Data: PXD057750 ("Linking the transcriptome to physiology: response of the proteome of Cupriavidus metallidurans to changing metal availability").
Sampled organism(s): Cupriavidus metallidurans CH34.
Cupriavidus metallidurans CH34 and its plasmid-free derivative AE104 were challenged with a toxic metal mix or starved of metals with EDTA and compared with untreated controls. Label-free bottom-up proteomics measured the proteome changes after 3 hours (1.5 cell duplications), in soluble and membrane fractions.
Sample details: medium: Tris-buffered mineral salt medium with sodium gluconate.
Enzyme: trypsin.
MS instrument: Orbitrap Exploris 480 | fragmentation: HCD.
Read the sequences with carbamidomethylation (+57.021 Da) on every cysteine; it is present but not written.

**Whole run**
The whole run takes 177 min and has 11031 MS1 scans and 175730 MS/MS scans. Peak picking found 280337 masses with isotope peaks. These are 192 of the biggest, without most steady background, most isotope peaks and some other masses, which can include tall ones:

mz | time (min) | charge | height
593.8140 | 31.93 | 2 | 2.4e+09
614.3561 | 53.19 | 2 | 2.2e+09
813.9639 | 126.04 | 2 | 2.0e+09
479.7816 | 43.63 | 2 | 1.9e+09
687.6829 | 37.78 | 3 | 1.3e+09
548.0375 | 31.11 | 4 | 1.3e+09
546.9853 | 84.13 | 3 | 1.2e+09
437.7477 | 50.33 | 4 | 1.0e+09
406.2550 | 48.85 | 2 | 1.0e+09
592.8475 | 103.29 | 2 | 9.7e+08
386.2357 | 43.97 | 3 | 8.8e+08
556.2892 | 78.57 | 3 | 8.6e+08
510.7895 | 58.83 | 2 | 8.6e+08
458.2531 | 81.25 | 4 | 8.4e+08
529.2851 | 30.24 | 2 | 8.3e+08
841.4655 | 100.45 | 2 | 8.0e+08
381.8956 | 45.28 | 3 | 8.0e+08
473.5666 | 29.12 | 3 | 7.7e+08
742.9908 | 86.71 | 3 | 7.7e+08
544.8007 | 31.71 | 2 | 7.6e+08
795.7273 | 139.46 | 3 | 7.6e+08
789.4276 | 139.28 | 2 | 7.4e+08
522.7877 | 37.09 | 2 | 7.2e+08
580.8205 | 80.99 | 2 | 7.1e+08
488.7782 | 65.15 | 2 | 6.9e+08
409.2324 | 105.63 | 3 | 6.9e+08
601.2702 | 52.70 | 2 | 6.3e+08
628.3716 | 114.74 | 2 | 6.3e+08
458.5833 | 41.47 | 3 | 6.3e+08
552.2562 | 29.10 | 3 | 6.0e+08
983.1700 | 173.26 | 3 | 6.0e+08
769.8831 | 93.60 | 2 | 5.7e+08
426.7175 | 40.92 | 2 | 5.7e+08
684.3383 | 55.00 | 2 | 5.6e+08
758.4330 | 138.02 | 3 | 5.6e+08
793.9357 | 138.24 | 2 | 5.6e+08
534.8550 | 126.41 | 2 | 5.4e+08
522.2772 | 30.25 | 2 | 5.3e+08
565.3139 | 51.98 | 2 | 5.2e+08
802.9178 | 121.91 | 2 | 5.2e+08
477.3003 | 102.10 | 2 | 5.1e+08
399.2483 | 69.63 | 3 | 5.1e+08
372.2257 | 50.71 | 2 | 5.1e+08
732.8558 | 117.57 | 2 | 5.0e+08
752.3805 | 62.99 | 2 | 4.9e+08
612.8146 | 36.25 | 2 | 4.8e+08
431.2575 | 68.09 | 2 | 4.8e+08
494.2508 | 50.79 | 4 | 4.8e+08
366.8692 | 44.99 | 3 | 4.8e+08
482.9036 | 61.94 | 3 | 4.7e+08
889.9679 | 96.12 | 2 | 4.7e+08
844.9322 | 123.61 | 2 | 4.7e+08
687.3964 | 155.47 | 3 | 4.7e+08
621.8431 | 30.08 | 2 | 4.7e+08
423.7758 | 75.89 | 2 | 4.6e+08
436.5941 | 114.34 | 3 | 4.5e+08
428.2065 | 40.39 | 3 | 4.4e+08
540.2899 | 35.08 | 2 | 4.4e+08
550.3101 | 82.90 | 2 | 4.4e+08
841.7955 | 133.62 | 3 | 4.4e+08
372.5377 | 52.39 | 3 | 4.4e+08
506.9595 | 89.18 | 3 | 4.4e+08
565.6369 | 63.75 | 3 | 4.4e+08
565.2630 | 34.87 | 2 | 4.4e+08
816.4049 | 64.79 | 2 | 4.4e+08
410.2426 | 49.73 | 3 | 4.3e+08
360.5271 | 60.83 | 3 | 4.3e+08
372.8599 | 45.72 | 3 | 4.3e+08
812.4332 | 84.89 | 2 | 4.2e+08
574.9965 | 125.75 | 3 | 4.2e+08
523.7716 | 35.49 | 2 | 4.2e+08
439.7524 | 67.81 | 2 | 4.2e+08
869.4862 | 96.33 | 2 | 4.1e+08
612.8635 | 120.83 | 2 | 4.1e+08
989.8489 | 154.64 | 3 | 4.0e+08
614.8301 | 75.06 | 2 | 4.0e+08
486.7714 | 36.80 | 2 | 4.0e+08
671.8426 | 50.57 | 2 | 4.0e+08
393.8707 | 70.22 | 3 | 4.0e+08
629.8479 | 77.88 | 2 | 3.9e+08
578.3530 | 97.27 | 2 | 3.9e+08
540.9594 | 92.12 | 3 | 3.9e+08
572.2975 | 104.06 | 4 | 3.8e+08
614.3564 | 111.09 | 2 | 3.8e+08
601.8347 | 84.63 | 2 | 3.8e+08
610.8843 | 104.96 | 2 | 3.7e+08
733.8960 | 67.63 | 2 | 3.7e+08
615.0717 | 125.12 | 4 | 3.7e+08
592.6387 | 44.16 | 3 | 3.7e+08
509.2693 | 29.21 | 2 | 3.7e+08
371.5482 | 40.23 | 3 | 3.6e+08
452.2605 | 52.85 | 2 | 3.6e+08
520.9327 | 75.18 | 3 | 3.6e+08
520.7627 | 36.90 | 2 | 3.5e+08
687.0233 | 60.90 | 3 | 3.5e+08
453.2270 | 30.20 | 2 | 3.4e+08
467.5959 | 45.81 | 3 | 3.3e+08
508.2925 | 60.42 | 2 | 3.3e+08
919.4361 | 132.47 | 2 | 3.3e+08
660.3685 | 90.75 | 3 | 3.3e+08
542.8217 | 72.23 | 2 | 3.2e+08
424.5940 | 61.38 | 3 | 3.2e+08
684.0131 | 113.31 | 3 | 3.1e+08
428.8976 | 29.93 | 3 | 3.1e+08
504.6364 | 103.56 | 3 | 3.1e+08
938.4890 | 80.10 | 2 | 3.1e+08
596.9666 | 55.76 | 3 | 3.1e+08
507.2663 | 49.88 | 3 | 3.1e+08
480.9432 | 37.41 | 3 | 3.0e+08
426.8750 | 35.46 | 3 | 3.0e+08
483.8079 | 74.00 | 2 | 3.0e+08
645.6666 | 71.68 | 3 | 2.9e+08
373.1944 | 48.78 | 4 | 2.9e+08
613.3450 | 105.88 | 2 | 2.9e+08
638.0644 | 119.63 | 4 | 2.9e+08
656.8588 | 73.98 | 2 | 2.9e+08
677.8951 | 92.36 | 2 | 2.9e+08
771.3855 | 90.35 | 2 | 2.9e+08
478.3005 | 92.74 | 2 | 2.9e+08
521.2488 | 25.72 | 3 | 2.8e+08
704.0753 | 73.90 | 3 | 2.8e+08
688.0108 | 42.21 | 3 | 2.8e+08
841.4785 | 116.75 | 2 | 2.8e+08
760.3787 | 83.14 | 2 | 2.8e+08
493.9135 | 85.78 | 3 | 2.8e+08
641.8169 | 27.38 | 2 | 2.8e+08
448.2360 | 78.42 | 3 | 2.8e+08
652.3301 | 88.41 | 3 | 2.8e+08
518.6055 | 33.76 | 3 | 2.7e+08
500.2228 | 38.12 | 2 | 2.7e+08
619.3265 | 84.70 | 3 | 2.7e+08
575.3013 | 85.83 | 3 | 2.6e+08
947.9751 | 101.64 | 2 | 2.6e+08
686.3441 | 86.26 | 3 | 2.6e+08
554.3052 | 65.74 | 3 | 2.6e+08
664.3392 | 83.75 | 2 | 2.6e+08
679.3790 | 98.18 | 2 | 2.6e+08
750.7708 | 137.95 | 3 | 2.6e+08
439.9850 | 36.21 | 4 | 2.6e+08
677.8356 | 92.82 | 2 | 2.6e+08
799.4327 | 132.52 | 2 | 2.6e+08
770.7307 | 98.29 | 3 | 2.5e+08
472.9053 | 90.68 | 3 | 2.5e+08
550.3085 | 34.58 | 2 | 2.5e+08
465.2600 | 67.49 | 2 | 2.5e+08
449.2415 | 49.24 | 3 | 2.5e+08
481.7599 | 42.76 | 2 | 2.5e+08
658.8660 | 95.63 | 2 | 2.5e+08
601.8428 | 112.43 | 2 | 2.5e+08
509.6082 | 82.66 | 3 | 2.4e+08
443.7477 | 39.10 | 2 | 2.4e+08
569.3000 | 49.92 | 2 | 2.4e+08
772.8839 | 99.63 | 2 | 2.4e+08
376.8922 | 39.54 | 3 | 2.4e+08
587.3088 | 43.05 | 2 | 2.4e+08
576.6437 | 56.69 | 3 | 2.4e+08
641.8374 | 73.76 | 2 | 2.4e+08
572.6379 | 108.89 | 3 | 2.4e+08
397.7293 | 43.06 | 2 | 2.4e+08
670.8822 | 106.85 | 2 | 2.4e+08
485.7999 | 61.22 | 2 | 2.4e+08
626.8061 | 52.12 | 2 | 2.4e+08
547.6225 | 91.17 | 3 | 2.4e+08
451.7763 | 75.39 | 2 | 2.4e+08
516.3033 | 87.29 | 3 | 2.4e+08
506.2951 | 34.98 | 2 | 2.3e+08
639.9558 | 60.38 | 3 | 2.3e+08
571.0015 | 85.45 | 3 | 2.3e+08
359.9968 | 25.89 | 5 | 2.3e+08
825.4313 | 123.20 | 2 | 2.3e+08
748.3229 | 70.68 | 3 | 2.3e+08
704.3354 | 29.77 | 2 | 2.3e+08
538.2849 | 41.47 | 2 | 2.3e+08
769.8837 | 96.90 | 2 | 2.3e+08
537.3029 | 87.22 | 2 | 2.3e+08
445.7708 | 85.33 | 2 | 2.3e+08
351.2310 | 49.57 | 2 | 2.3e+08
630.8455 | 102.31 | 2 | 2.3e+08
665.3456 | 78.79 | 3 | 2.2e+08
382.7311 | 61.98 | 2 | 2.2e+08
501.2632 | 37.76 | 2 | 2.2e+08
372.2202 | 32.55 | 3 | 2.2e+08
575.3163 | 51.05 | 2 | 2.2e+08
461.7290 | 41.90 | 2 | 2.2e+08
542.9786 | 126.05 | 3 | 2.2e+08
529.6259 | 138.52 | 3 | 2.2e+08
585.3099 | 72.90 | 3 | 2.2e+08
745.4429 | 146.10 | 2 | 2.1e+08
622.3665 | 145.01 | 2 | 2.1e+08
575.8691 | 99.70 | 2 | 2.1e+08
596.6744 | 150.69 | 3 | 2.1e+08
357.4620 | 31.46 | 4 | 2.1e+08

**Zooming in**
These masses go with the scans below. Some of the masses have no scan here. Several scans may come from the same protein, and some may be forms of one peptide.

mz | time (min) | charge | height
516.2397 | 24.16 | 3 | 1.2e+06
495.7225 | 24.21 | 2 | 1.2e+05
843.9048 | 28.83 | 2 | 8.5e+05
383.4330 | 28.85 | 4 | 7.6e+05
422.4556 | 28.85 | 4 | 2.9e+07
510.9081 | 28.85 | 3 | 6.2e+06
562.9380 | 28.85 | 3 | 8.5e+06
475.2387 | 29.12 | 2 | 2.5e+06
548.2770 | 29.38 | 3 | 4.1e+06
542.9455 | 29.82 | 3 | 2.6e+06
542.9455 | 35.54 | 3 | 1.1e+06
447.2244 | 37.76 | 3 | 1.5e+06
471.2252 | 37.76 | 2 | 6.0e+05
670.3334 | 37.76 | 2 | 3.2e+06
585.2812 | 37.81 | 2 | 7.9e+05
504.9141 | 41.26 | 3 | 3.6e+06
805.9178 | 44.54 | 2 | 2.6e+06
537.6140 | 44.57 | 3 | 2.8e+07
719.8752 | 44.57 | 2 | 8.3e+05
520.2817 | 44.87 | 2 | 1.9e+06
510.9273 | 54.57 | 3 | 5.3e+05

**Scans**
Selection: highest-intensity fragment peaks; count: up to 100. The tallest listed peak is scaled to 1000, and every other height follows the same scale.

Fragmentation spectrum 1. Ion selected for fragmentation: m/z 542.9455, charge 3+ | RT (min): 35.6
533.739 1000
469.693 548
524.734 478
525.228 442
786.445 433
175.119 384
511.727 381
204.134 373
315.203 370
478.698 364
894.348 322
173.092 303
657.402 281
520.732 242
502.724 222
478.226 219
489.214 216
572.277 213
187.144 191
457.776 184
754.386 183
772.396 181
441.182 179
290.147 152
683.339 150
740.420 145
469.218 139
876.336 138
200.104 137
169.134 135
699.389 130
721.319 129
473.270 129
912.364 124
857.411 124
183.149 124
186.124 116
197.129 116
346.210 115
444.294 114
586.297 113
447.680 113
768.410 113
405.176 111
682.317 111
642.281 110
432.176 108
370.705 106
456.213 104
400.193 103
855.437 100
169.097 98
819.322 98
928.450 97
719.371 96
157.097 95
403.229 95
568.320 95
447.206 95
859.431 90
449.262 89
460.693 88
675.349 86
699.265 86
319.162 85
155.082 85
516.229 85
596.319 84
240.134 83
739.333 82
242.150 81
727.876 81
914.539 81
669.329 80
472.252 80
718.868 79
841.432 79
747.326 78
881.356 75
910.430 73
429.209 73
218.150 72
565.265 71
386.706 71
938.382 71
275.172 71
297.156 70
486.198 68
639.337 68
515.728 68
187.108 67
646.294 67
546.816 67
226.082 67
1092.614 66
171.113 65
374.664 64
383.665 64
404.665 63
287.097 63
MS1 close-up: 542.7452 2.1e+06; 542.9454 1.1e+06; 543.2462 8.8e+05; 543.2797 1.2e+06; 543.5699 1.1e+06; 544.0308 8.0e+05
Possible identities: {"TAAGRDPVSPW(ox)GTPAK": "leaning, 75%", "other": "doubtful, 25%"}
Protein: Large ribosomal subunit protein uL2 (rplB, Q1LI40), if the peptide is right
Fragment matches: 155.082 (b(2)-18), 173.092 (b(2)), 218.150 (y(2)), 315.203 (y(3)), 386.706 (y(7)^2), 473.270 (y(5)), 572.277 (b(6)), 669.329 (b(7)), 675.349 (y(6)), 683.339 (y(13)-18^2), 718.868 (y(14)-18^2), 719.371 (y(14)-17^2), 727.876 (y(14)^2), 754.386 (y(7)-18), 768.410 (b(8)), 772.396 (y(7)), 841.432 (y(8)-18), 855.437 (b(9)), 859.431 (y(8))

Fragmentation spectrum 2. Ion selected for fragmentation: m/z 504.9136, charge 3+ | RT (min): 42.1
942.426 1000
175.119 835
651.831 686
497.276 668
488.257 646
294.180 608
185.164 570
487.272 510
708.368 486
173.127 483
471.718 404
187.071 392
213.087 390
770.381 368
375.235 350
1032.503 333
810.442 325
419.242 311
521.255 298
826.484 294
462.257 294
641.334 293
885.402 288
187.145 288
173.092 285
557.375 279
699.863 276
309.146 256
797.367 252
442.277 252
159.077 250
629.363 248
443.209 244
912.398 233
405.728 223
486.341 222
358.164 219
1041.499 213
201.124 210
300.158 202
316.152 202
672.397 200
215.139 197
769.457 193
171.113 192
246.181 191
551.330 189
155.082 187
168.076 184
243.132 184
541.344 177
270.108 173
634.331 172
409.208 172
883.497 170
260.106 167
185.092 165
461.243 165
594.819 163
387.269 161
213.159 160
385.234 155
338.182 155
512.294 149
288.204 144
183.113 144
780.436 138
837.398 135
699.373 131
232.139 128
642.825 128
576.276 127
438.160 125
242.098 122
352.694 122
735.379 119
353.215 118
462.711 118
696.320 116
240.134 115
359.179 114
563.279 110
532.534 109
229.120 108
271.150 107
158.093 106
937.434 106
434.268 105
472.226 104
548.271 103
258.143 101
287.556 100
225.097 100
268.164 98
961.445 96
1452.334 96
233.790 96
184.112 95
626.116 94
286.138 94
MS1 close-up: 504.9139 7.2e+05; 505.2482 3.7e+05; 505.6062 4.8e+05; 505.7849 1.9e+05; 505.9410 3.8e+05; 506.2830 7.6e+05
Possible identities: {"ATIGEVGN(deam)EEHSLR": "confident, 99%"}
Protein: Large ribosomal subunit protein uL2 (rplB, Q1LI40)
Fragment matches: 155.082 (b(2)-18), 158.093 (y(1)-17), 173.092 (b(2)), 175.119 (y(1)), 268.164 (b(3)-18), 286.138 (internal GEV), 288.204 (y(2)), 300.158 (internal IGE), 338.182 (internal HSL), 375.235 (y(3)), 443.209 (y(7)^2), 462.711 (y(8)-18^2), 471.718 (y(8)^2), 512.294 (y(4)), 521.255 (y(9)^2), 641.334 (y(5)), 770.381 (y(6)), 885.402 (y(7)), 942.426 (y(8)), 1041.499 (y(9))

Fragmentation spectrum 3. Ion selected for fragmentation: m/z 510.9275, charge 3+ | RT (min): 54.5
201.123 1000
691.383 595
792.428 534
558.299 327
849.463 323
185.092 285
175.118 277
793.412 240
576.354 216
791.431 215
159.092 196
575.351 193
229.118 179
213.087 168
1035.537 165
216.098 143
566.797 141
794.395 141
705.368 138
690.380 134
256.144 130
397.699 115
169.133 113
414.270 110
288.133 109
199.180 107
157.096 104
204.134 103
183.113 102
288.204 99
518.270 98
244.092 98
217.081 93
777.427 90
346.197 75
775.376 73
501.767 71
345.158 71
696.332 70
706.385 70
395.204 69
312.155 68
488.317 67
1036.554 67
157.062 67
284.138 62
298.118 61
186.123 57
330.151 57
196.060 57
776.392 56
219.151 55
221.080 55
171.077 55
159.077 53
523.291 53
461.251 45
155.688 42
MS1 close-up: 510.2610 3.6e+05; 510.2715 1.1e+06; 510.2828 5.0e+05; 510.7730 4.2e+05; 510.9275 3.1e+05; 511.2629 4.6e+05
Possible identities: {"DPVSPWGTPAKGYR": "confident, 99%"}
Protein: Large ribosomal subunit protein uL2 (rplB, Q1LI40)
Fragment matches: 159.092 (immonium W), 175.118 (y(1)), 185.092 (a(2)), 213.087 (b(2)), 312.155 (b(3)), 346.197 (y(6)^2), 395.204 (y(3)), 518.270 (y(9)^2), 523.291 (y(4)), 566.797 (y(10)^2), 691.383 (y(6)), 792.428 (y(7)), 849.463 (y(8)), 1035.537 (y(9))

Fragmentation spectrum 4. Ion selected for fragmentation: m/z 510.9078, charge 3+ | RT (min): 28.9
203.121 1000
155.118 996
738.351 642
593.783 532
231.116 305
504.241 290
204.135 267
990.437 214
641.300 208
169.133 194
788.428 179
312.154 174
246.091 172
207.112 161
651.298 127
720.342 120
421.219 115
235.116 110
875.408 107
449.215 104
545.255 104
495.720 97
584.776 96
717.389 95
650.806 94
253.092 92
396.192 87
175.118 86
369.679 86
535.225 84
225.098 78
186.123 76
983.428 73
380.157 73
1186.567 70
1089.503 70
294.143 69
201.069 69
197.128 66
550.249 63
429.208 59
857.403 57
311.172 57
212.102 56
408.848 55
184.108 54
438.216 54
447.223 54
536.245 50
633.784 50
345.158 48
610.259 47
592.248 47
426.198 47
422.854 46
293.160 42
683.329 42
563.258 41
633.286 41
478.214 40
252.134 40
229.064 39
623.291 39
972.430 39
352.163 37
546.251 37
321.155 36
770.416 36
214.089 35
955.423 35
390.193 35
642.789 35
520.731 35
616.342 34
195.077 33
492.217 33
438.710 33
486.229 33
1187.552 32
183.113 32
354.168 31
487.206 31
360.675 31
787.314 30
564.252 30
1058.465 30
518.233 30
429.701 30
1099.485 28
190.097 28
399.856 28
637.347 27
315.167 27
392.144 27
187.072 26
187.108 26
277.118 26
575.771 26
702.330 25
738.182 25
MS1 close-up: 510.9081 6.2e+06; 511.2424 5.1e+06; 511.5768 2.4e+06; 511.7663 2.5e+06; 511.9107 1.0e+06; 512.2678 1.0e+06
Possible identities: {"VMNPVDHPHGGGEGK": "confident, 99%"}
Protein: Large ribosomal subunit protein uL2 (rplB, Q1LI40)
Fragment matches: 169.133 (internal PV-28), 184.108 (internal NP-28), 186.123 (y(2)-18), 187.072 (internal GE), 187.108 (y(2)-17), 197.128 (internal PV), 203.121 (a(2)), 204.135 (y(2)), 212.102 (internal NP), 225.098 (internal DH-28), 231.116 (b(2)), 246.091 (internal MN), 253.092 (internal DH), 311.172 (internal NPV), 312.154 (internal PVD), 315.167 (y(3)-18), 321.155 (y(7)^2), 345.158 (b(3)), 352.163 (internal VDH), 360.675 (y(8)-18^2), 369.679 (y(8)^2), 390.193 (y(4)), 396.192 (y(12)^3), 426.198 (internal NPVD), 429.208 (y(5)-18), 429.701 (y(9)-17^2), 447.223 (y(5)), 449.215 (internal PVDH), 486.229 (y(6)-18), 487.206 (internal DHPH), 495.720 (y(10)^2), 504.241 (y(6)), 535.225 (internal PHGGGE), 536.245 (y(11)-18^2), 545.255 (y(11)^2), 584.776 (y(12)-18^2), 593.783 (y(12)^2), 623.291 (y(7)-18), 641.300 (y(7)), 650.806 (y(13)^2), 683.329 (internal PVDHPH), 720.342 (y(8)-18), 738.351 (y(8)), 857.403 (y(9)-18), 875.408 (y(9)), 972.430 (y(10)-18), 990.437 (y(10)), 1089.503 (y(11)), 1186.567 (y(12))

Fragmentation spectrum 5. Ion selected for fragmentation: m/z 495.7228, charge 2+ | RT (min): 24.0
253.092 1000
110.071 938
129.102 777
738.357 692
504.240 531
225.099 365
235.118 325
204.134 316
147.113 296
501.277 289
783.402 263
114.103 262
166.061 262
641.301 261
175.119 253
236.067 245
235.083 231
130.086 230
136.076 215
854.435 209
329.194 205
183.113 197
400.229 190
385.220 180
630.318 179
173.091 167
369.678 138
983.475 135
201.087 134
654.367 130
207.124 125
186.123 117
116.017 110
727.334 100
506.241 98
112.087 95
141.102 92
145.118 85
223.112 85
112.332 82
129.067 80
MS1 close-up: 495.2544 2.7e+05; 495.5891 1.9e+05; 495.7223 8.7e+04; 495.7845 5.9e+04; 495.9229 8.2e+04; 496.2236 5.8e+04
Relative to scan 4, this peptide measures about 540.27 Da lighter. Recurring here: scan 4's y(2), y(6), y(7), y(8) and y(8)^2.
Possible identities: {"DHPHGGGEGK": "confident, 99%"}
Protein: Large ribosomal subunit protein uL2 (rplB, Q1LI40)
Fragment matches: 110.071 (immonium H), 129.102 (y(1)-18), 130.086 (y(1)-17), 147.113 (y(1)), 186.123 (y(2)-18), 204.134 (y(2)), 207.124 (internal HP-28), 225.099 (a(2)), 235.083 (b(2)-18), 235.118 (internal HP), 253.092 (b(2)), 369.678 (y(8)^2), 504.240 (y(6)), 641.301 (y(7)), 738.357 (y(8))

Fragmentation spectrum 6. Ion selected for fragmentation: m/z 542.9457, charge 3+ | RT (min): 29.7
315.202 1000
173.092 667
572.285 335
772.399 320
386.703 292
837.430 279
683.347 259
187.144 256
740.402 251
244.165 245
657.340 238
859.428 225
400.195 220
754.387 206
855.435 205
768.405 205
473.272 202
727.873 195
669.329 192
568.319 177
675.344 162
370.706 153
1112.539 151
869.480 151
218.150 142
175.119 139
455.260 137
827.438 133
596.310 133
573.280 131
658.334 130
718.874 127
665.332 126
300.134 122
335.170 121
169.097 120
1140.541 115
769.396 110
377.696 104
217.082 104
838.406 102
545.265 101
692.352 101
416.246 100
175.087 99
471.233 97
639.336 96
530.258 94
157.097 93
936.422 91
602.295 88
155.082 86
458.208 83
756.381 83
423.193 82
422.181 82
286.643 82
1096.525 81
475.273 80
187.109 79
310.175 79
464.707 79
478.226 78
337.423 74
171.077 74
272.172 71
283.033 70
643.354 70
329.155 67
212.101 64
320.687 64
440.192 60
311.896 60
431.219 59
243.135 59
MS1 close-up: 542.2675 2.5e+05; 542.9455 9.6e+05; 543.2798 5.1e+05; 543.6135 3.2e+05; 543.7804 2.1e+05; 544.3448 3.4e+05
Possible identities: {"TAAGRDPVSPW(ox)GTPAK": "leaning, 75%", "other": "doubtful, 25%"}
Protein: Large ribosomal subunit protein uL2 (rplB, Q1LI40), if the peptide is right
Fragment matches: 155.082 (b(2)-18), 169.097 (internal PA), 173.092 (b(2)), 187.109 (internal VS), 218.150 (y(2)), 286.643 (b(6)^2), 300.134 (internal PW(ox)), 315.202 (y(3)), 329.155 (internal GRD), 335.170 (b(7)^2), 377.696 (y(7)-18^2), 386.703 (y(7)^2), 400.195 (internal AGRD), 416.246 (y(4)), 455.260 (y(5)-18), 471.233 (y(9)-17^2), 473.272 (y(5)), 572.285 (b(6)), 657.340 (y(6)-18), 669.329 (b(7)), 675.344 (y(6)), 683.347 (y(13)-18^2), 692.352 (y(13)^2), 718.874 (y(14)-18^2), 727.873 (y(14)^2), 740.402 (a(8)), 754.387 (y(7)-18), 768.405 (b(8)), 772.399 (y(7)), 827.438 (a(9)), 837.430 (b(9)-18), 838.406 (b(9)-17), 855.435 (b(9)), 859.428 (y(8))

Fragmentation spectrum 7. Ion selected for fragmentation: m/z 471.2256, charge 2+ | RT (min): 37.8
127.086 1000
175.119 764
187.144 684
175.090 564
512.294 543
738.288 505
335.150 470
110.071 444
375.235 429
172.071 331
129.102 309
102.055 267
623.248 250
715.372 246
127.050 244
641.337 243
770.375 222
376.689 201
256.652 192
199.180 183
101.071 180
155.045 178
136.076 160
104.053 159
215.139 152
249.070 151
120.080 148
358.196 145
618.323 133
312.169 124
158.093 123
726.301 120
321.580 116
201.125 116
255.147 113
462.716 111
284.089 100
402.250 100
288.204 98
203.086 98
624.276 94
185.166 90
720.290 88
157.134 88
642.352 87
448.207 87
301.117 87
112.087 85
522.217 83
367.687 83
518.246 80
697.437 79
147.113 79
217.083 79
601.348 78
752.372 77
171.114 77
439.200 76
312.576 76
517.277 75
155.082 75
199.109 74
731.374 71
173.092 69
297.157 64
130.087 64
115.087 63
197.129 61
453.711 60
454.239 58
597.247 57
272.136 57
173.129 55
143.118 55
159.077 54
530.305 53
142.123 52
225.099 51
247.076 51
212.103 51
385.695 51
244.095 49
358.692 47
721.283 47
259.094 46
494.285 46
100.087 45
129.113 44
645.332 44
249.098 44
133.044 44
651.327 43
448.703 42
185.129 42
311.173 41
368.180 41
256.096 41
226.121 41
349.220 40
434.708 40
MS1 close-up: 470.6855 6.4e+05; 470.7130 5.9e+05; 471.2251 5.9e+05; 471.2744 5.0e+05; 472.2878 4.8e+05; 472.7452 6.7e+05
Compared with scan 2, the neutral mass is about 571.28 Da lighter. Shared peaks include scan 2's y(1), y(2), y(3), y(4), y(5) and y(6).
Possible identities: {"GNEEHSLR": "confident, 99%"}
Protein: Large ribosomal subunit protein uL2 (rplB, Q1LI40)
Fragment matches: 102.055 (immonium E), 110.071 (immonium H), 112.087 (immonium R-17), 129.113 (immonium R), 155.045 (b(2)-17), 158.093 (y(1)-17), 172.071 (b(2)), 175.119 (y(1)), 256.652 (y(4)^2), 284.089 (b(3)-17), 288.204 (y(2)), 301.117 (b(3)), 312.169 (y(5)-18^2), 375.235 (y(3)), 376.689 (y(6)-18^2), 385.695 (y(6)^2), 462.716 (parent-17^2), 494.285 (y(4)-18), 512.294 (y(4)), 641.337 (y(5)), 752.372 (y(6)-18), 770.375 (y(6))

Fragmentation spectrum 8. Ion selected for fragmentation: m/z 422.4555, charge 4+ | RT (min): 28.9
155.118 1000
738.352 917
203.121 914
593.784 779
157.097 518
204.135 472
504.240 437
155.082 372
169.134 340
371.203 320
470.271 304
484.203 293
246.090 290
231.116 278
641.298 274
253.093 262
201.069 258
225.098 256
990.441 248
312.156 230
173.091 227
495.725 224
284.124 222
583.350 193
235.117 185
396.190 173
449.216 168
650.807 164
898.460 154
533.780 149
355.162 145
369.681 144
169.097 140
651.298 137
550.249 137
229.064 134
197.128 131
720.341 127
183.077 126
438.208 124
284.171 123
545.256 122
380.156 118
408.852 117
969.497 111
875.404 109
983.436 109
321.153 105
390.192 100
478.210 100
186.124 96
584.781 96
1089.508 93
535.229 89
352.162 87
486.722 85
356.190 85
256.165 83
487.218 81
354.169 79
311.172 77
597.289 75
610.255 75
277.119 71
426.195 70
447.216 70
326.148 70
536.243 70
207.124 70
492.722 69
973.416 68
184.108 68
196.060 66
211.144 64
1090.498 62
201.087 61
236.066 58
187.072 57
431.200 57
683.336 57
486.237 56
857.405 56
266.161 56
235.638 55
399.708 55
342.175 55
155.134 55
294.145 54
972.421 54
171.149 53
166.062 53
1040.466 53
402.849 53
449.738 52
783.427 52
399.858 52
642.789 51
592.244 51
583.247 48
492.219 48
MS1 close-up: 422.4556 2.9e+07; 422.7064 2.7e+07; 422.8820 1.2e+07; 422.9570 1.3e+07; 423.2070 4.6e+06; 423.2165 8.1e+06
Compared with scan 4, the neutral mass is about 156.09 Da heavier. The two peak together, so the shorter may have broken off the longer in the ion source. Shared peaks include scan 4's y(9), y(10), y(10)^2, y(11), y(11)^2, y(12)^2, y(12)^3 and y(13)^2.
Possible identities: {"GVVMNPVDHPHGGGEGK": "confident, 99%"}
Protein: Large ribosomal subunit protein uL2 (rplB, Q1LI40)
Fragment matches: 157.097 (b(2)), 186.124 (y(2)-18), 204.135 (y(2)), 256.165 (b(3)), 311.172 (internal NPV), 312.156 (internal PVD), 321.153 (y(7)^2), 352.162 (internal VDH), 369.681 (y(8)^2), 390.192 (y(4)), 396.190 (y(12)^3), 426.195 (internal NPVD), 438.208 (y(9)^2), 447.216 (y(5)), 449.216 (internal PVDH), 486.237 (y(6)-18), 486.722 (y(10)-18^2), 487.218 (y(6)-17), 495.725 (y(10)^2), 504.240 (y(6)), 535.229 (internal PHGGGE), 545.256 (y(11)^2), 584.781 (y(12)-18^2), 593.784 (y(12)^2), 641.298 (y(7)), 650.807 (y(13)^2), 720.341 (y(8)-18), 738.352 (y(8)), 857.405 (y(9)-18), 875.404 (y(9)), 972.421 (y(10)-18), 973.416 (y(10)-17), 990.441 (y(10)), 1089.508 (y(11))

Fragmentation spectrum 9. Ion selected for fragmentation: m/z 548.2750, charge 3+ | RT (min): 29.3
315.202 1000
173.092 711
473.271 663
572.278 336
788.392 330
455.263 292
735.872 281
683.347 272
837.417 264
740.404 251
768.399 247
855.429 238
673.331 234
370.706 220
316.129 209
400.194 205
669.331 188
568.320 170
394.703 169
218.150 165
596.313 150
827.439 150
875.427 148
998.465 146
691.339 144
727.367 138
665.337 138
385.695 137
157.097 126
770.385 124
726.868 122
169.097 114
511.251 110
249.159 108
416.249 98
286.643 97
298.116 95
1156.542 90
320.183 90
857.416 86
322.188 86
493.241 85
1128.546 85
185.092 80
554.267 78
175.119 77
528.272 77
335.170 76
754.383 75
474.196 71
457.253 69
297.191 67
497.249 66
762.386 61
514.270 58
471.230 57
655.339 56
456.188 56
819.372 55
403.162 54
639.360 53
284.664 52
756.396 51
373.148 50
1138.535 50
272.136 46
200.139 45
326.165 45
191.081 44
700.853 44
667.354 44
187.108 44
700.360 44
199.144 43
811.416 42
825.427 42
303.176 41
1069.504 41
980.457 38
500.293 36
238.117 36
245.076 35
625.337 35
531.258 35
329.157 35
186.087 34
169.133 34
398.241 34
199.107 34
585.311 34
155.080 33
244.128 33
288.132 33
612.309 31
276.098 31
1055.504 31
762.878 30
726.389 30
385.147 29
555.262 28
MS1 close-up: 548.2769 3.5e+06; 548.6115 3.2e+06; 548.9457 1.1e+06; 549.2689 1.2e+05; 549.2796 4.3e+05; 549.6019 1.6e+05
Possible identities: {"TAAGRDPVSPW(diox)GTPAK": "fairly confident, 90%"}
Protein: Large ribosomal subunit protein uL2 (rplB, Q1LI40)
Fragment matches: 155.080 (b(2)-18), 157.097 (internal SP-28), 169.097 (internal PA), 173.092 (b(2)), 185.092 (internal SP), 187.108 (internal VS), 199.107 (internal TP), 200.139 (y(2)-18), 218.150 (y(2)), 244.128 (b(3)), 272.136 (internal RD), 276.098 (internal W(diox)G), 286.643 (b(6)^2), 288.132 (internal PW(diox)-28), 297.191 (y(3)-18), 315.202 (y(3)), 316.129 (internal PW(diox)), 326.165 (b(7)-18^2), 329.157 (internal GRD), 335.170 (b(7)^2), 373.148 (internal PW(diox)G), 385.695 (y(7)-18^2), 394.703 (y(7)^2), 398.241 (y(4)-18), 400.194 (internal AGRD), 403.162 (internal SPW(diox)), 416.249 (y(4)), 455.263 (y(5)-18), 457.253 (b(5)), 473.271 (y(5)), 474.196 (internal PW(diox)GT), 554.267 (b(6)-18), 572.278 (b(6)), 669.331 (b(7)), 673.331 (y(6)-18), 691.339 (y(6)), 700.360 (y(13)^2), 726.868 (y(14)-18^2), 727.367 (y(14)-18^2+i), 735.872 (y(14)^2), 740.404 (a(8)), 762.386 (y(15)-18^2), 762.878 (y(15)-17^2), 768.399 (b(8)), 770.385 (y(7)-18), 788.392 (y(7)), 827.439 (a(9)), 837.417 (b(9)-18), 855.429 (b(9)), 857.416 (y(8)-18), 875.427 (y(8))

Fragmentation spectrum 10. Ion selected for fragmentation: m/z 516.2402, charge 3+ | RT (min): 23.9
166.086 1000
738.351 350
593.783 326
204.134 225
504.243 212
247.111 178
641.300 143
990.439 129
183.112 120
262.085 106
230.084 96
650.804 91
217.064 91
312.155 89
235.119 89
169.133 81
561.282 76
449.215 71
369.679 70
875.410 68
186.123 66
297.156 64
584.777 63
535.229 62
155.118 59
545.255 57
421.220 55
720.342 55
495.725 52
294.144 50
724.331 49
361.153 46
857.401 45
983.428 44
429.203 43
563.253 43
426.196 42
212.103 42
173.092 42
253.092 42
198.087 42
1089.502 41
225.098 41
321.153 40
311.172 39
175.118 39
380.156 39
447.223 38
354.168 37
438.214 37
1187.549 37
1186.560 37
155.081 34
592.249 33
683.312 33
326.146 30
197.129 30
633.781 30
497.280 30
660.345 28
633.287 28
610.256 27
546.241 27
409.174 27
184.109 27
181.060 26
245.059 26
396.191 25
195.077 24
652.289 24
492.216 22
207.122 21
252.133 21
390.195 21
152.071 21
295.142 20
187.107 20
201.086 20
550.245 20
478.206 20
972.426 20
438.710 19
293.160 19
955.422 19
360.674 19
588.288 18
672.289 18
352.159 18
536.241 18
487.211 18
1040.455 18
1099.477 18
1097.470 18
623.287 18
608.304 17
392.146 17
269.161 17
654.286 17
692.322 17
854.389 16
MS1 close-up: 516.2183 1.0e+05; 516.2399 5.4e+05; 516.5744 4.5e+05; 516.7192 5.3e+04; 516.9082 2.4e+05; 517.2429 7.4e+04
Relative to scan 4, the neutral mass is about 16.00 Da heavier. Recurring here: scan 4's y(10), y(10)^2, y(11), y(11)^2, y(12), y(12)^2, y(12)^3 and y(13)^2. Shifted by that mass: that scan's b(2) to 247.111, b(3) to 361.153.
Possible identities: {"VM(ox)NPVDHPHGGGEGK": "confident, 99%"}
Protein: Large ribosomal subunit protein uL2 (rplB, Q1LI40)
Fragment matches: 169.133 (internal PV-28), 183.112 (b(2)-64), 184.109 (internal NP-28), 186.123 (y(2)-18), 187.107 (y(2)-17), 197.129 (internal PV), 204.134 (y(2)), 207.122 (internal HP-28), 212.103 (internal NP), 225.098 (internal DH-28), 235.119 (internal HP), 247.111 (b(2)), 253.092 (internal DH), 262.085 (internal M(ox)N), 297.156 (b(3)-64), 311.172 (internal NPV), 312.155 (internal PVD), 321.153 (y(7)^2), 352.159 (internal VDH), 360.674 (y(8)-18^2), 361.153 (b(3)), 369.679 (y(8)^2), 390.195 (y(4)), 396.191 (y(12)^3), 426.196 (internal NPVD), 429.203 (y(5)-18), 438.214 (y(9)^2), 447.223 (y(5)), 449.215 (internal PVDH), 487.211 (y(6)-17), 495.725 (y(10)^2), 504.243 (y(6)), 535.229 (internal PHGGGE), 545.255 (y(11)^2), 584.777 (y(12)-18^2), 593.783 (y(12)^2), 608.304 (b(6)-64), 623.287 (y(7)-18), 641.300 (y(7)), 650.804 (y(13)^2), 654.286 (b(6)-18), 692.322 (y(14)-64^2), 720.342 (y(8)-18), 724.331 (y(14)^2), 738.351 (y(8)), 857.401 (y(9)-18), 875.410 (y(9)), 972.426 (y(10)-18), 990.439 (y(10)), 1089.502 (y(11)), 1186.560 (y(12))

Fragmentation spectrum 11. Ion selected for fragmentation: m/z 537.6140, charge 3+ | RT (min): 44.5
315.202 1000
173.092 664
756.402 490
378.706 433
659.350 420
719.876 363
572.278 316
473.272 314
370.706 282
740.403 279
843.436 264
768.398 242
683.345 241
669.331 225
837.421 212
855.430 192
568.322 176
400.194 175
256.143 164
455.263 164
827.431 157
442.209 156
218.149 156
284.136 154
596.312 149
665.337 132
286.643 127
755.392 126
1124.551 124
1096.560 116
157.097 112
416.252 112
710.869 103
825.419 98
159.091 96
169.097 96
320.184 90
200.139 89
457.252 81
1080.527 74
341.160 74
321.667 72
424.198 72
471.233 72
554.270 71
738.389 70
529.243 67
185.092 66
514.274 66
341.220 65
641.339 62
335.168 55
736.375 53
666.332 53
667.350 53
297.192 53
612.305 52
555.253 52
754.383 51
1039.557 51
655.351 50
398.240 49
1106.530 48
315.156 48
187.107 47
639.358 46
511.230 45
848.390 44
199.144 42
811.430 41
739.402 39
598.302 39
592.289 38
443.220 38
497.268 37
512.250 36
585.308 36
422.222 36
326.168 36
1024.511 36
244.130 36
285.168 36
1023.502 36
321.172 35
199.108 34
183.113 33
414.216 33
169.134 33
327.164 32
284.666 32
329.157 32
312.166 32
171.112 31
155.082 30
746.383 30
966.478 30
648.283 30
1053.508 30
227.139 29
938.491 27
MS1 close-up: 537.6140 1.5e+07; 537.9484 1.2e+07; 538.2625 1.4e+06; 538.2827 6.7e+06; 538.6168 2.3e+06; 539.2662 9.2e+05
Relative to scan 9, this peptide measures about 31.98 Da lighter. The peaks in common include scan 9's b(7), b(7)^2, b(8), b(9), y(2), y(3), y(4) and y(5). Moved by the same mass, divided by the ion's charge: scan 9's y(6) to 659.350, y(7) to 756.402, y(7)^2 to 378.706, y(8) to 843.436, y(14)^2 to 719.876.
Possible identities: {"TAAGRDPVSPWGTPAK": "confident, 99%"}
Protein: Large ribosomal subunit protein uL2 (rplB, Q1LI40)
Fragment matches: 155.082 (b(2)-18), 157.097 (internal SP-28), 159.091 (immonium W), 169.097 (internal PA), 171.112 (internal TP-28), 173.092 (b(2)), 185.092 (internal SP), 187.107 (internal VS), 199.108 (internal TP), 200.139 (y(2)-18), 218.149 (y(2)), 244.130 (b(3)), 256.143 (internal PW-28), 284.136 (internal PW), 285.168 (internal AGR), 286.643 (b(6)^2), 297.192 (y(3)-18), 315.202 (y(3)), 321.172 (y(6)-18^2), 321.667 (y(6)-17^2), 326.168 (b(7)-18^2), 327.164 (internal GTPA), 329.157 (internal GRD), 335.168 (b(7)^2), 341.160 (internal PWG), 378.706 (y(7)^2), 398.240 (y(4)-18), 400.194 (internal AGRD), 416.252 (y(4)), 422.222 (y(8)^2), 442.209 (internal PWGT), 455.263 (y(5)-18), 457.252 (b(5)), 473.272 (y(5)), 554.270 (b(6)-18), 555.253 (b(6)-17), 572.278 (b(6)), 598.302 (b(12)^2), 641.339 (y(6)-18), 659.350 (y(6)), 669.331 (b(7)), 710.869 (y(14)-18^2), 719.876 (y(14)^2), 738.389 (y(7)-18), 740.403 (a(8)), 746.383 (y(15)-18^2), 755.392 (y(15)^2), 756.402 (y(7)), 768.398 (b(8)), 825.419 (y(8)-18), 827.431 (a(9)), 837.421 (b(9)-18), 843.436 (y(8)), 855.430 (b(9)), 1039.557 (y(10))

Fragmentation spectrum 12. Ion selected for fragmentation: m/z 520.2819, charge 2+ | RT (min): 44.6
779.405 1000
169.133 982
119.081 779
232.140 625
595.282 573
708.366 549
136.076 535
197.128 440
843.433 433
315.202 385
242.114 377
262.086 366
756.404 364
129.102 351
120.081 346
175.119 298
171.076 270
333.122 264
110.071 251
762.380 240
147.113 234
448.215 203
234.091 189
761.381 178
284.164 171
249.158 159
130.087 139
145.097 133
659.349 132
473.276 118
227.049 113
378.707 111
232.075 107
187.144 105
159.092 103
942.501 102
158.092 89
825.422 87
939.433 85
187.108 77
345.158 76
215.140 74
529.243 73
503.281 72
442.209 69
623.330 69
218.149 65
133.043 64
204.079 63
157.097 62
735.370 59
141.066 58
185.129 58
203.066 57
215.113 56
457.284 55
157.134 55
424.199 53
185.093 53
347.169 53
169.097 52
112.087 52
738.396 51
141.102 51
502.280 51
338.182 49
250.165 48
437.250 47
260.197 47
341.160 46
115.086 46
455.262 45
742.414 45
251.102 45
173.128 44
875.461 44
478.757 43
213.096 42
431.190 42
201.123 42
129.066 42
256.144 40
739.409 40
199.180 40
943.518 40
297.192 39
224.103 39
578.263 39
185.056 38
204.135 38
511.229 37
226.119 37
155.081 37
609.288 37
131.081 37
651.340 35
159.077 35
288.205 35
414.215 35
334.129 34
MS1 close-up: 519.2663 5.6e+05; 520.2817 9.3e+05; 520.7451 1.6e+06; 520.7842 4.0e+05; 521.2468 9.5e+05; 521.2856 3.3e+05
Against scan 11, the neutral mass is about 571.27 Da lighter. The peaks in common include scan 11's y(2), y(3), y(5), y(6), y(7), y(7)^2 and y(8). Moved by the same mass: that scan's b(8) to 197.128 (b(2) here), b(9) to 284.164 (b(3) here).
Possible identities: {"PVSPWGTPAK": "confident, 99%"}
Protein: Large ribosomal subunit protein uL2 (rplB, Q1LI40)
Fragment matches: 129.102 (y(1)-18), 130.087 (y(1)-17), 147.113 (y(1)), 159.092 (immonium W), 169.133 (a(2)), 197.128 (b(2)), 201.123 (y(2)-17), 218.149 (y(2)), 284.164 (b(3)), 297.192 (y(3)-18), 315.202 (y(3)), 341.160 (internal PWG), 345.158 (internal WGT), 378.707 (y(7)^2), 442.209 (internal PWGT), 455.262 (y(5)-18), 473.276 (y(5)), 659.349 (y(6)), 738.396 (y(7)-18), 756.404 (y(7)), 825.422 (y(8)-18), 843.433 (y(8)), 942.501 (y(9))

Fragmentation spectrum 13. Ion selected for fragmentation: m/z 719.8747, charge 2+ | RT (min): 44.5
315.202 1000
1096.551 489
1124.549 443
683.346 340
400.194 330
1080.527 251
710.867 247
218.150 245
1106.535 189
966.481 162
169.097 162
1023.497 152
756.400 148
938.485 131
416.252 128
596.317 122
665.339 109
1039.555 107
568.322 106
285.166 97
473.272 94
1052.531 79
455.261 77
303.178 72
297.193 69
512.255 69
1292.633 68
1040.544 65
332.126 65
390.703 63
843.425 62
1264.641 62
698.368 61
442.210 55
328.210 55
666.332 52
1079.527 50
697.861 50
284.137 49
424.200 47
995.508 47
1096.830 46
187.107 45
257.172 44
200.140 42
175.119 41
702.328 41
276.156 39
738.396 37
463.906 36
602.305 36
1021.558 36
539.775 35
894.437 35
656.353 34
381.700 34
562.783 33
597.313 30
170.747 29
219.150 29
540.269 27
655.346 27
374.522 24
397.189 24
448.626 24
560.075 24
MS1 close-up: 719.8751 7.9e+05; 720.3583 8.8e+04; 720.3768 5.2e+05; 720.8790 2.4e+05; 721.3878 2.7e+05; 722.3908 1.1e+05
Relative to scan 11, this peptide measures about 172.09 Da lighter. The two peak together, so the shorter may have broken off the longer in the ion source. Shared peaks include scan 11's y(2), y(3), y(4), y(5), y(7), y(8) and y(10). Moved by the same mass, divided by the ion's charge: that scan's b(5) to 285.166 (b(3) here), b(6) to 400.194 (b(4) here), b(8) to 596.317 (b(6) here), b(9) to 683.346 (b(7) here), b(12)^2 to 512.255 (b(10)^2 here).
Possible identities: {"AGRDPVSPWGTPAK": "confident, 99%"}
Protein: Large ribosomal subunit protein uL2 (rplB, Q1LI40)
Fragment matches: 169.097 (internal PA), 187.107 (internal VS), 200.140 (y(2)-18), 218.150 (y(2)), 257.172 (a(3)), 284.137 (internal PW), 285.166 (b(3)), 297.193 (y(3)-18), 315.202 (y(3)), 381.700 (b(8)-18^2), 390.703 (b(8)^2), 400.194 (b(4)), 416.252 (y(4)), 442.210 (internal PWGT), 455.261 (y(5)-18), 473.272 (y(5)), 512.255 (b(10)^2), 562.783 (b(11)^2), 568.322 (a(6)), 596.317 (b(6)), 602.305 (b(12)-18^2), 665.339 (b(7)-18), 683.346 (b(7)), 710.867 (parent-18^2), 738.396 (y(7)-18), 756.400 (y(7)), 843.425 (y(8)), 938.485 (a(9)), 966.481 (b(9)), 995.508 (a(10)), 1021.558 (y(10)-18), 1023.497 (b(10)), 1039.555 (y(10)), 1096.551 (a(11)), 1106.535 (b(11)-18), 1124.549 (b(11)), 1264.641 (a(13)), 1292.633 (b(13))

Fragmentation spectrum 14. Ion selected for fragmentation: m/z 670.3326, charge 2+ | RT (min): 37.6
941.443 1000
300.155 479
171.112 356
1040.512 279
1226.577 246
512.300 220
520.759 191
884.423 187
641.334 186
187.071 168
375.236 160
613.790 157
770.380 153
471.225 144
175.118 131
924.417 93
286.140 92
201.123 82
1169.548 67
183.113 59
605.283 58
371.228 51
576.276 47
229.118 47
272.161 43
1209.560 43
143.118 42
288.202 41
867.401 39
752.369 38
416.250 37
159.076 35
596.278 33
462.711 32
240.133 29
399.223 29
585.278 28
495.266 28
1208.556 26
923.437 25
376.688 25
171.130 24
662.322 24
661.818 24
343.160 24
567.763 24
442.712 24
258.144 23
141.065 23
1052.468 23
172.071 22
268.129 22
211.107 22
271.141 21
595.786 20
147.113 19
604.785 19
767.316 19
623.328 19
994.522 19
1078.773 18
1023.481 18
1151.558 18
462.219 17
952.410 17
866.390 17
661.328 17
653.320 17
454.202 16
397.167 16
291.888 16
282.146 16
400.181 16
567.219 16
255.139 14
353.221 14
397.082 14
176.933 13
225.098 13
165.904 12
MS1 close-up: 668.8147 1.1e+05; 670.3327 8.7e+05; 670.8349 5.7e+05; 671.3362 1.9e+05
Against scan 7, the neutral mass is about 398.21 Da heavier. The two peak together, so the shorter may have broken off the longer in the ion source. Shared peaks include that scan's y(1), y(2), y(3), y(4), y(5) and y(6).
Possible identities: {"IGEVGNEEHSLR": "confident, 99%"}
Protein: Large ribosomal subunit protein uL2 (rplB, Q1LI40)
Fragment matches: 143.118 (a(2)), 159.076 (internal GE-28), 171.112 (b(2)), 172.071 (internal GN), 175.118 (y(1)), 183.113 (internal SL-18), 187.071 (internal GE), 201.123 (internal SL), 211.107 (internal EV-18), 225.098 (internal HS), 229.118 (internal EV), 268.129 (internal GEV-18), 271.141 (internal VGN), 272.161 (a(3)), 282.146 (b(3)-18), 286.140 (internal GEV), 288.202 (y(2)), 300.155 (b(3)), 343.160 (internal GEVG), 371.228 (a(4)), 375.236 (y(3)), 376.688 (y(6)-18^2), 399.223 (b(4)), 400.181 (internal EVGN), 442.712 (y(7)^2), 462.219 (y(8)-18^2), 462.711 (y(8)-17^2), 471.225 (y(8)^2), 495.266 (y(4)-17), 512.300 (y(4)), 520.759 (y(9)^2), 576.276 (y(10)-18^2), 585.278 (y(10)^2), 604.785 (y(11)-18^2), 605.283 (y(11)-17^2), 613.790 (y(11)^2), 623.328 (y(5)-18), 641.334 (y(5)), 661.328 (parent-18^2), 661.818 (parent-17^2), 662.322 (parent-17^2+i), 752.369 (y(6)-18), 770.380 (y(6)), 867.401 (y(7)-17), 884.423 (y(7)), 923.437 (y(8)-18), 924.417 (y(8)-17), 941.443 (y(8)), 1023.481 (y(9)-17), 1040.512 (y(9)), 1052.468 (b(10)), 1151.558 (y(10)-18), 1169.548 (y(10)), 1208.556 (y(11)-18), 1209.560 (y(11)-17), 1226.577 (y(11))

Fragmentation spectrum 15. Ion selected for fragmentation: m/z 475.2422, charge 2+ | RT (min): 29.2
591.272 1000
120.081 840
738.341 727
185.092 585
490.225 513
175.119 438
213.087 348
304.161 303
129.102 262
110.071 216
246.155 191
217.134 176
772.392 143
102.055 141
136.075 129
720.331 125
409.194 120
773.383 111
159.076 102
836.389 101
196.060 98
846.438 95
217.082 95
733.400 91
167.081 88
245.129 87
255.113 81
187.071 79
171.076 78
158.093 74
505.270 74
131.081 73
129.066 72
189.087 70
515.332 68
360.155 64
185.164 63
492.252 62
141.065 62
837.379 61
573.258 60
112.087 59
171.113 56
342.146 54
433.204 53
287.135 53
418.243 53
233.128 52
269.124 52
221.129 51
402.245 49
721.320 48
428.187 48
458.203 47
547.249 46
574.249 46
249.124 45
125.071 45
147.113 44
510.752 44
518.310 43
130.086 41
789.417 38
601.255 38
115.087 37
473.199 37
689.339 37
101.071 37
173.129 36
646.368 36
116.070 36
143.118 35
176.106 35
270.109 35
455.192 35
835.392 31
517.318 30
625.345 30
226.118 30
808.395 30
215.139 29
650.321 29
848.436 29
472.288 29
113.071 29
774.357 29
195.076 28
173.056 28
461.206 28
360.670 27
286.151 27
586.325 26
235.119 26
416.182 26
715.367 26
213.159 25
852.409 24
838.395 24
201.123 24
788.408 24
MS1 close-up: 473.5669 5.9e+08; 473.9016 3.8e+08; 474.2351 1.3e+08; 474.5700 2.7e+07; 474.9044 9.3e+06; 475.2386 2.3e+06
Possible identities: {"TDSMIVQR": "fairly confident, 90%"}
Protein: Large ribosomal subunit protein uL2 (rplB, Q1LI40)
Fragment matches: 101.071 (immonium Q), 112.087 (immonium R-17), 158.093 (y(1)-17), 175.119 (y(1)), 189.087 (a(2)), 217.082 (b(2)), 286.151 (y(2)-17), 402.245 (y(3)), 515.332 (y(4)), 646.368 (y(5)), 733.400 (y(6)), 848.436 (y(7))
Probably mixed in: DPFTGEER (2+), giving 213.087 (b(2)), 304.161 (y(2)), 360.155 (b(3)), 433.204 (y(3)), 461.206 (b(4)), 490.225 (y(4)), 591.272 (y(5)), 738.341 (y(6)), 835.392 (y(7))

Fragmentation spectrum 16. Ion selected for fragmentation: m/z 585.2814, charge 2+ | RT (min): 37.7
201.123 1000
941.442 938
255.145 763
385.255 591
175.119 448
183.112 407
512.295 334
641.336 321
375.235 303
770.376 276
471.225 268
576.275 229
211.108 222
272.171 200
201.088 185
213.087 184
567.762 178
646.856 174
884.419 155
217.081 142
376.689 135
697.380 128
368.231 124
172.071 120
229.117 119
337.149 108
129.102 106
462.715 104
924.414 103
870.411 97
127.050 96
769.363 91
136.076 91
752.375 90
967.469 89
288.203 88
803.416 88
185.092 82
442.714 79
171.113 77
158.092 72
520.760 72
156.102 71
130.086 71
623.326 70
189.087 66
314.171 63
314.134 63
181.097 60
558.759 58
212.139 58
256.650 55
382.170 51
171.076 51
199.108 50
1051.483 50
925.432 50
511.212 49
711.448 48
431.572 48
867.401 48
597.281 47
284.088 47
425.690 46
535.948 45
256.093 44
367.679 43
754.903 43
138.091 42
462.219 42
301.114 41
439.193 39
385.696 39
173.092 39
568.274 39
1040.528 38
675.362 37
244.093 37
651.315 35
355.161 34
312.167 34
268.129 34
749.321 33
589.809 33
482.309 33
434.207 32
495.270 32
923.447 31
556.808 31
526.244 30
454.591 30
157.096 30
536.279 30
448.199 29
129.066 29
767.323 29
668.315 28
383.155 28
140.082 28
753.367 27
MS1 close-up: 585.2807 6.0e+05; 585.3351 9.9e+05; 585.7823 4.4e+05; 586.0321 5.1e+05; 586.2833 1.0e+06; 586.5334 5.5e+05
Compared with scan 14, the neutral mass is about 170.10 Da lighter. Recurring here: that scan's y(4), y(5), y(6), y(7), y(7)^2, y(8), y(8)^2 and y(9)^2. Shifted by that mass: scan 14's b(4) to 229.117 (b(2) here).
Possible identities: {"EVGNEEHSLR": "confident, 99%"}
Protein: Large ribosomal subunit protein uL2 (rplB, Q1LI40)
Fragment matches: 129.102 (internal VG-28), 157.096 (internal VG), 158.092 (y(1)-17), 172.071 (internal GN), 175.119 (y(1)), 201.123 (a(2)), 211.108 (b(2)-18), 229.117 (b(2)), 244.093 (internal NE), 268.129 (b(3)-18), 288.203 (y(2)), 301.114 (internal GNE), 312.167 (y(5)-18^2), 375.235 (y(3)), 376.689 (y(6)-18^2), 382.170 (b(4)-18), 383.155 (b(4)-17), 385.696 (y(6)^2), 434.207 (y(7)-17^2), 442.714 (y(7)^2), 462.219 (y(8)-18^2), 462.715 (y(8)-17^2), 471.225 (y(8)^2), 495.270 (y(4)-17), 511.212 (b(5)-18), 512.295 (y(4)), 520.760 (y(9)^2), 576.275 (parent-18^2), 623.326 (y(5)-18), 641.336 (y(5)), 752.375 (y(6)-18), 770.376 (y(6)), 867.401 (y(7)-17), 884.419 (y(7)), 924.414 (y(8)-17), 941.442 (y(8))

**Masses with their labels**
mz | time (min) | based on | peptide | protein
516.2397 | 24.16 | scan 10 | VM(ox)NPVDHPHGGGEGK | rplB
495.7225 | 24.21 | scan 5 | DHPHGGGEGK | rplB
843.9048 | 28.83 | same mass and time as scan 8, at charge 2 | GVVMNPVDHPHGGGEGK | rplB
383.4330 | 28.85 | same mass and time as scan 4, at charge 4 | VMNPVDHPHGGGEGK | rplB
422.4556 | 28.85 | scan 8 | GVVMNPVDHPHGGGEGK | rplB
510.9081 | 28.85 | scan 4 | VMNPVDHPHGGGEGK | rplB
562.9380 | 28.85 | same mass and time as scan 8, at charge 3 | GVVMNPVDHPHGGGEGK | rplB
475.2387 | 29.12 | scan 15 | TDSMIVQR | rplB
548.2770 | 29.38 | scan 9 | TAAGRDPVSPW(diox)GTPAK | rplB
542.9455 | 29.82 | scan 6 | TAAGRDPVSPW(ox)GTPAK (uncertain) | rplB, if the peptide is right
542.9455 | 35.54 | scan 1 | TAAGRDPVSPW(ox)GTPAK (uncertain) | rplB, if the peptide is right
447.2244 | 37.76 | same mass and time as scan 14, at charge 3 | IGEVGNEEHSLR | rplB
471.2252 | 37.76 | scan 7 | GNEEHSLR | rplB
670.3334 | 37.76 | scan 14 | IGEVGNEEHSLR | rplB
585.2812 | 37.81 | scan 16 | EVGNEEHSLR | rplB
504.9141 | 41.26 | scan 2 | ATIGEVGN(deam)EEHSLR | rplB
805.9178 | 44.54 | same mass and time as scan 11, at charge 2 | TAAGRDPVSPWGTPAK | rplB
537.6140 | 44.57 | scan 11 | TAAGRDPVSPWGTPAK | rplB
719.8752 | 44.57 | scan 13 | AGRDPVSPWGTPAK | rplB
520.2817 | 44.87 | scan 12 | PVSPWGTPAK | rplB
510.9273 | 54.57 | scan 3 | DPVSPWGTPAKGYR | rplB

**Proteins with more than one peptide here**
- Scans 2, 3, 4, 5, 7, 8, 9, 10, 11, 12, 13, 14, 15 and 16: 12 peptides of Large ribosomal subunit protein uL2 (rplB, Q1LI40). These scans cover residues 191-204, 223-258 and 265-272 of its 276 residues. Scans 1 and 6 may belong here too.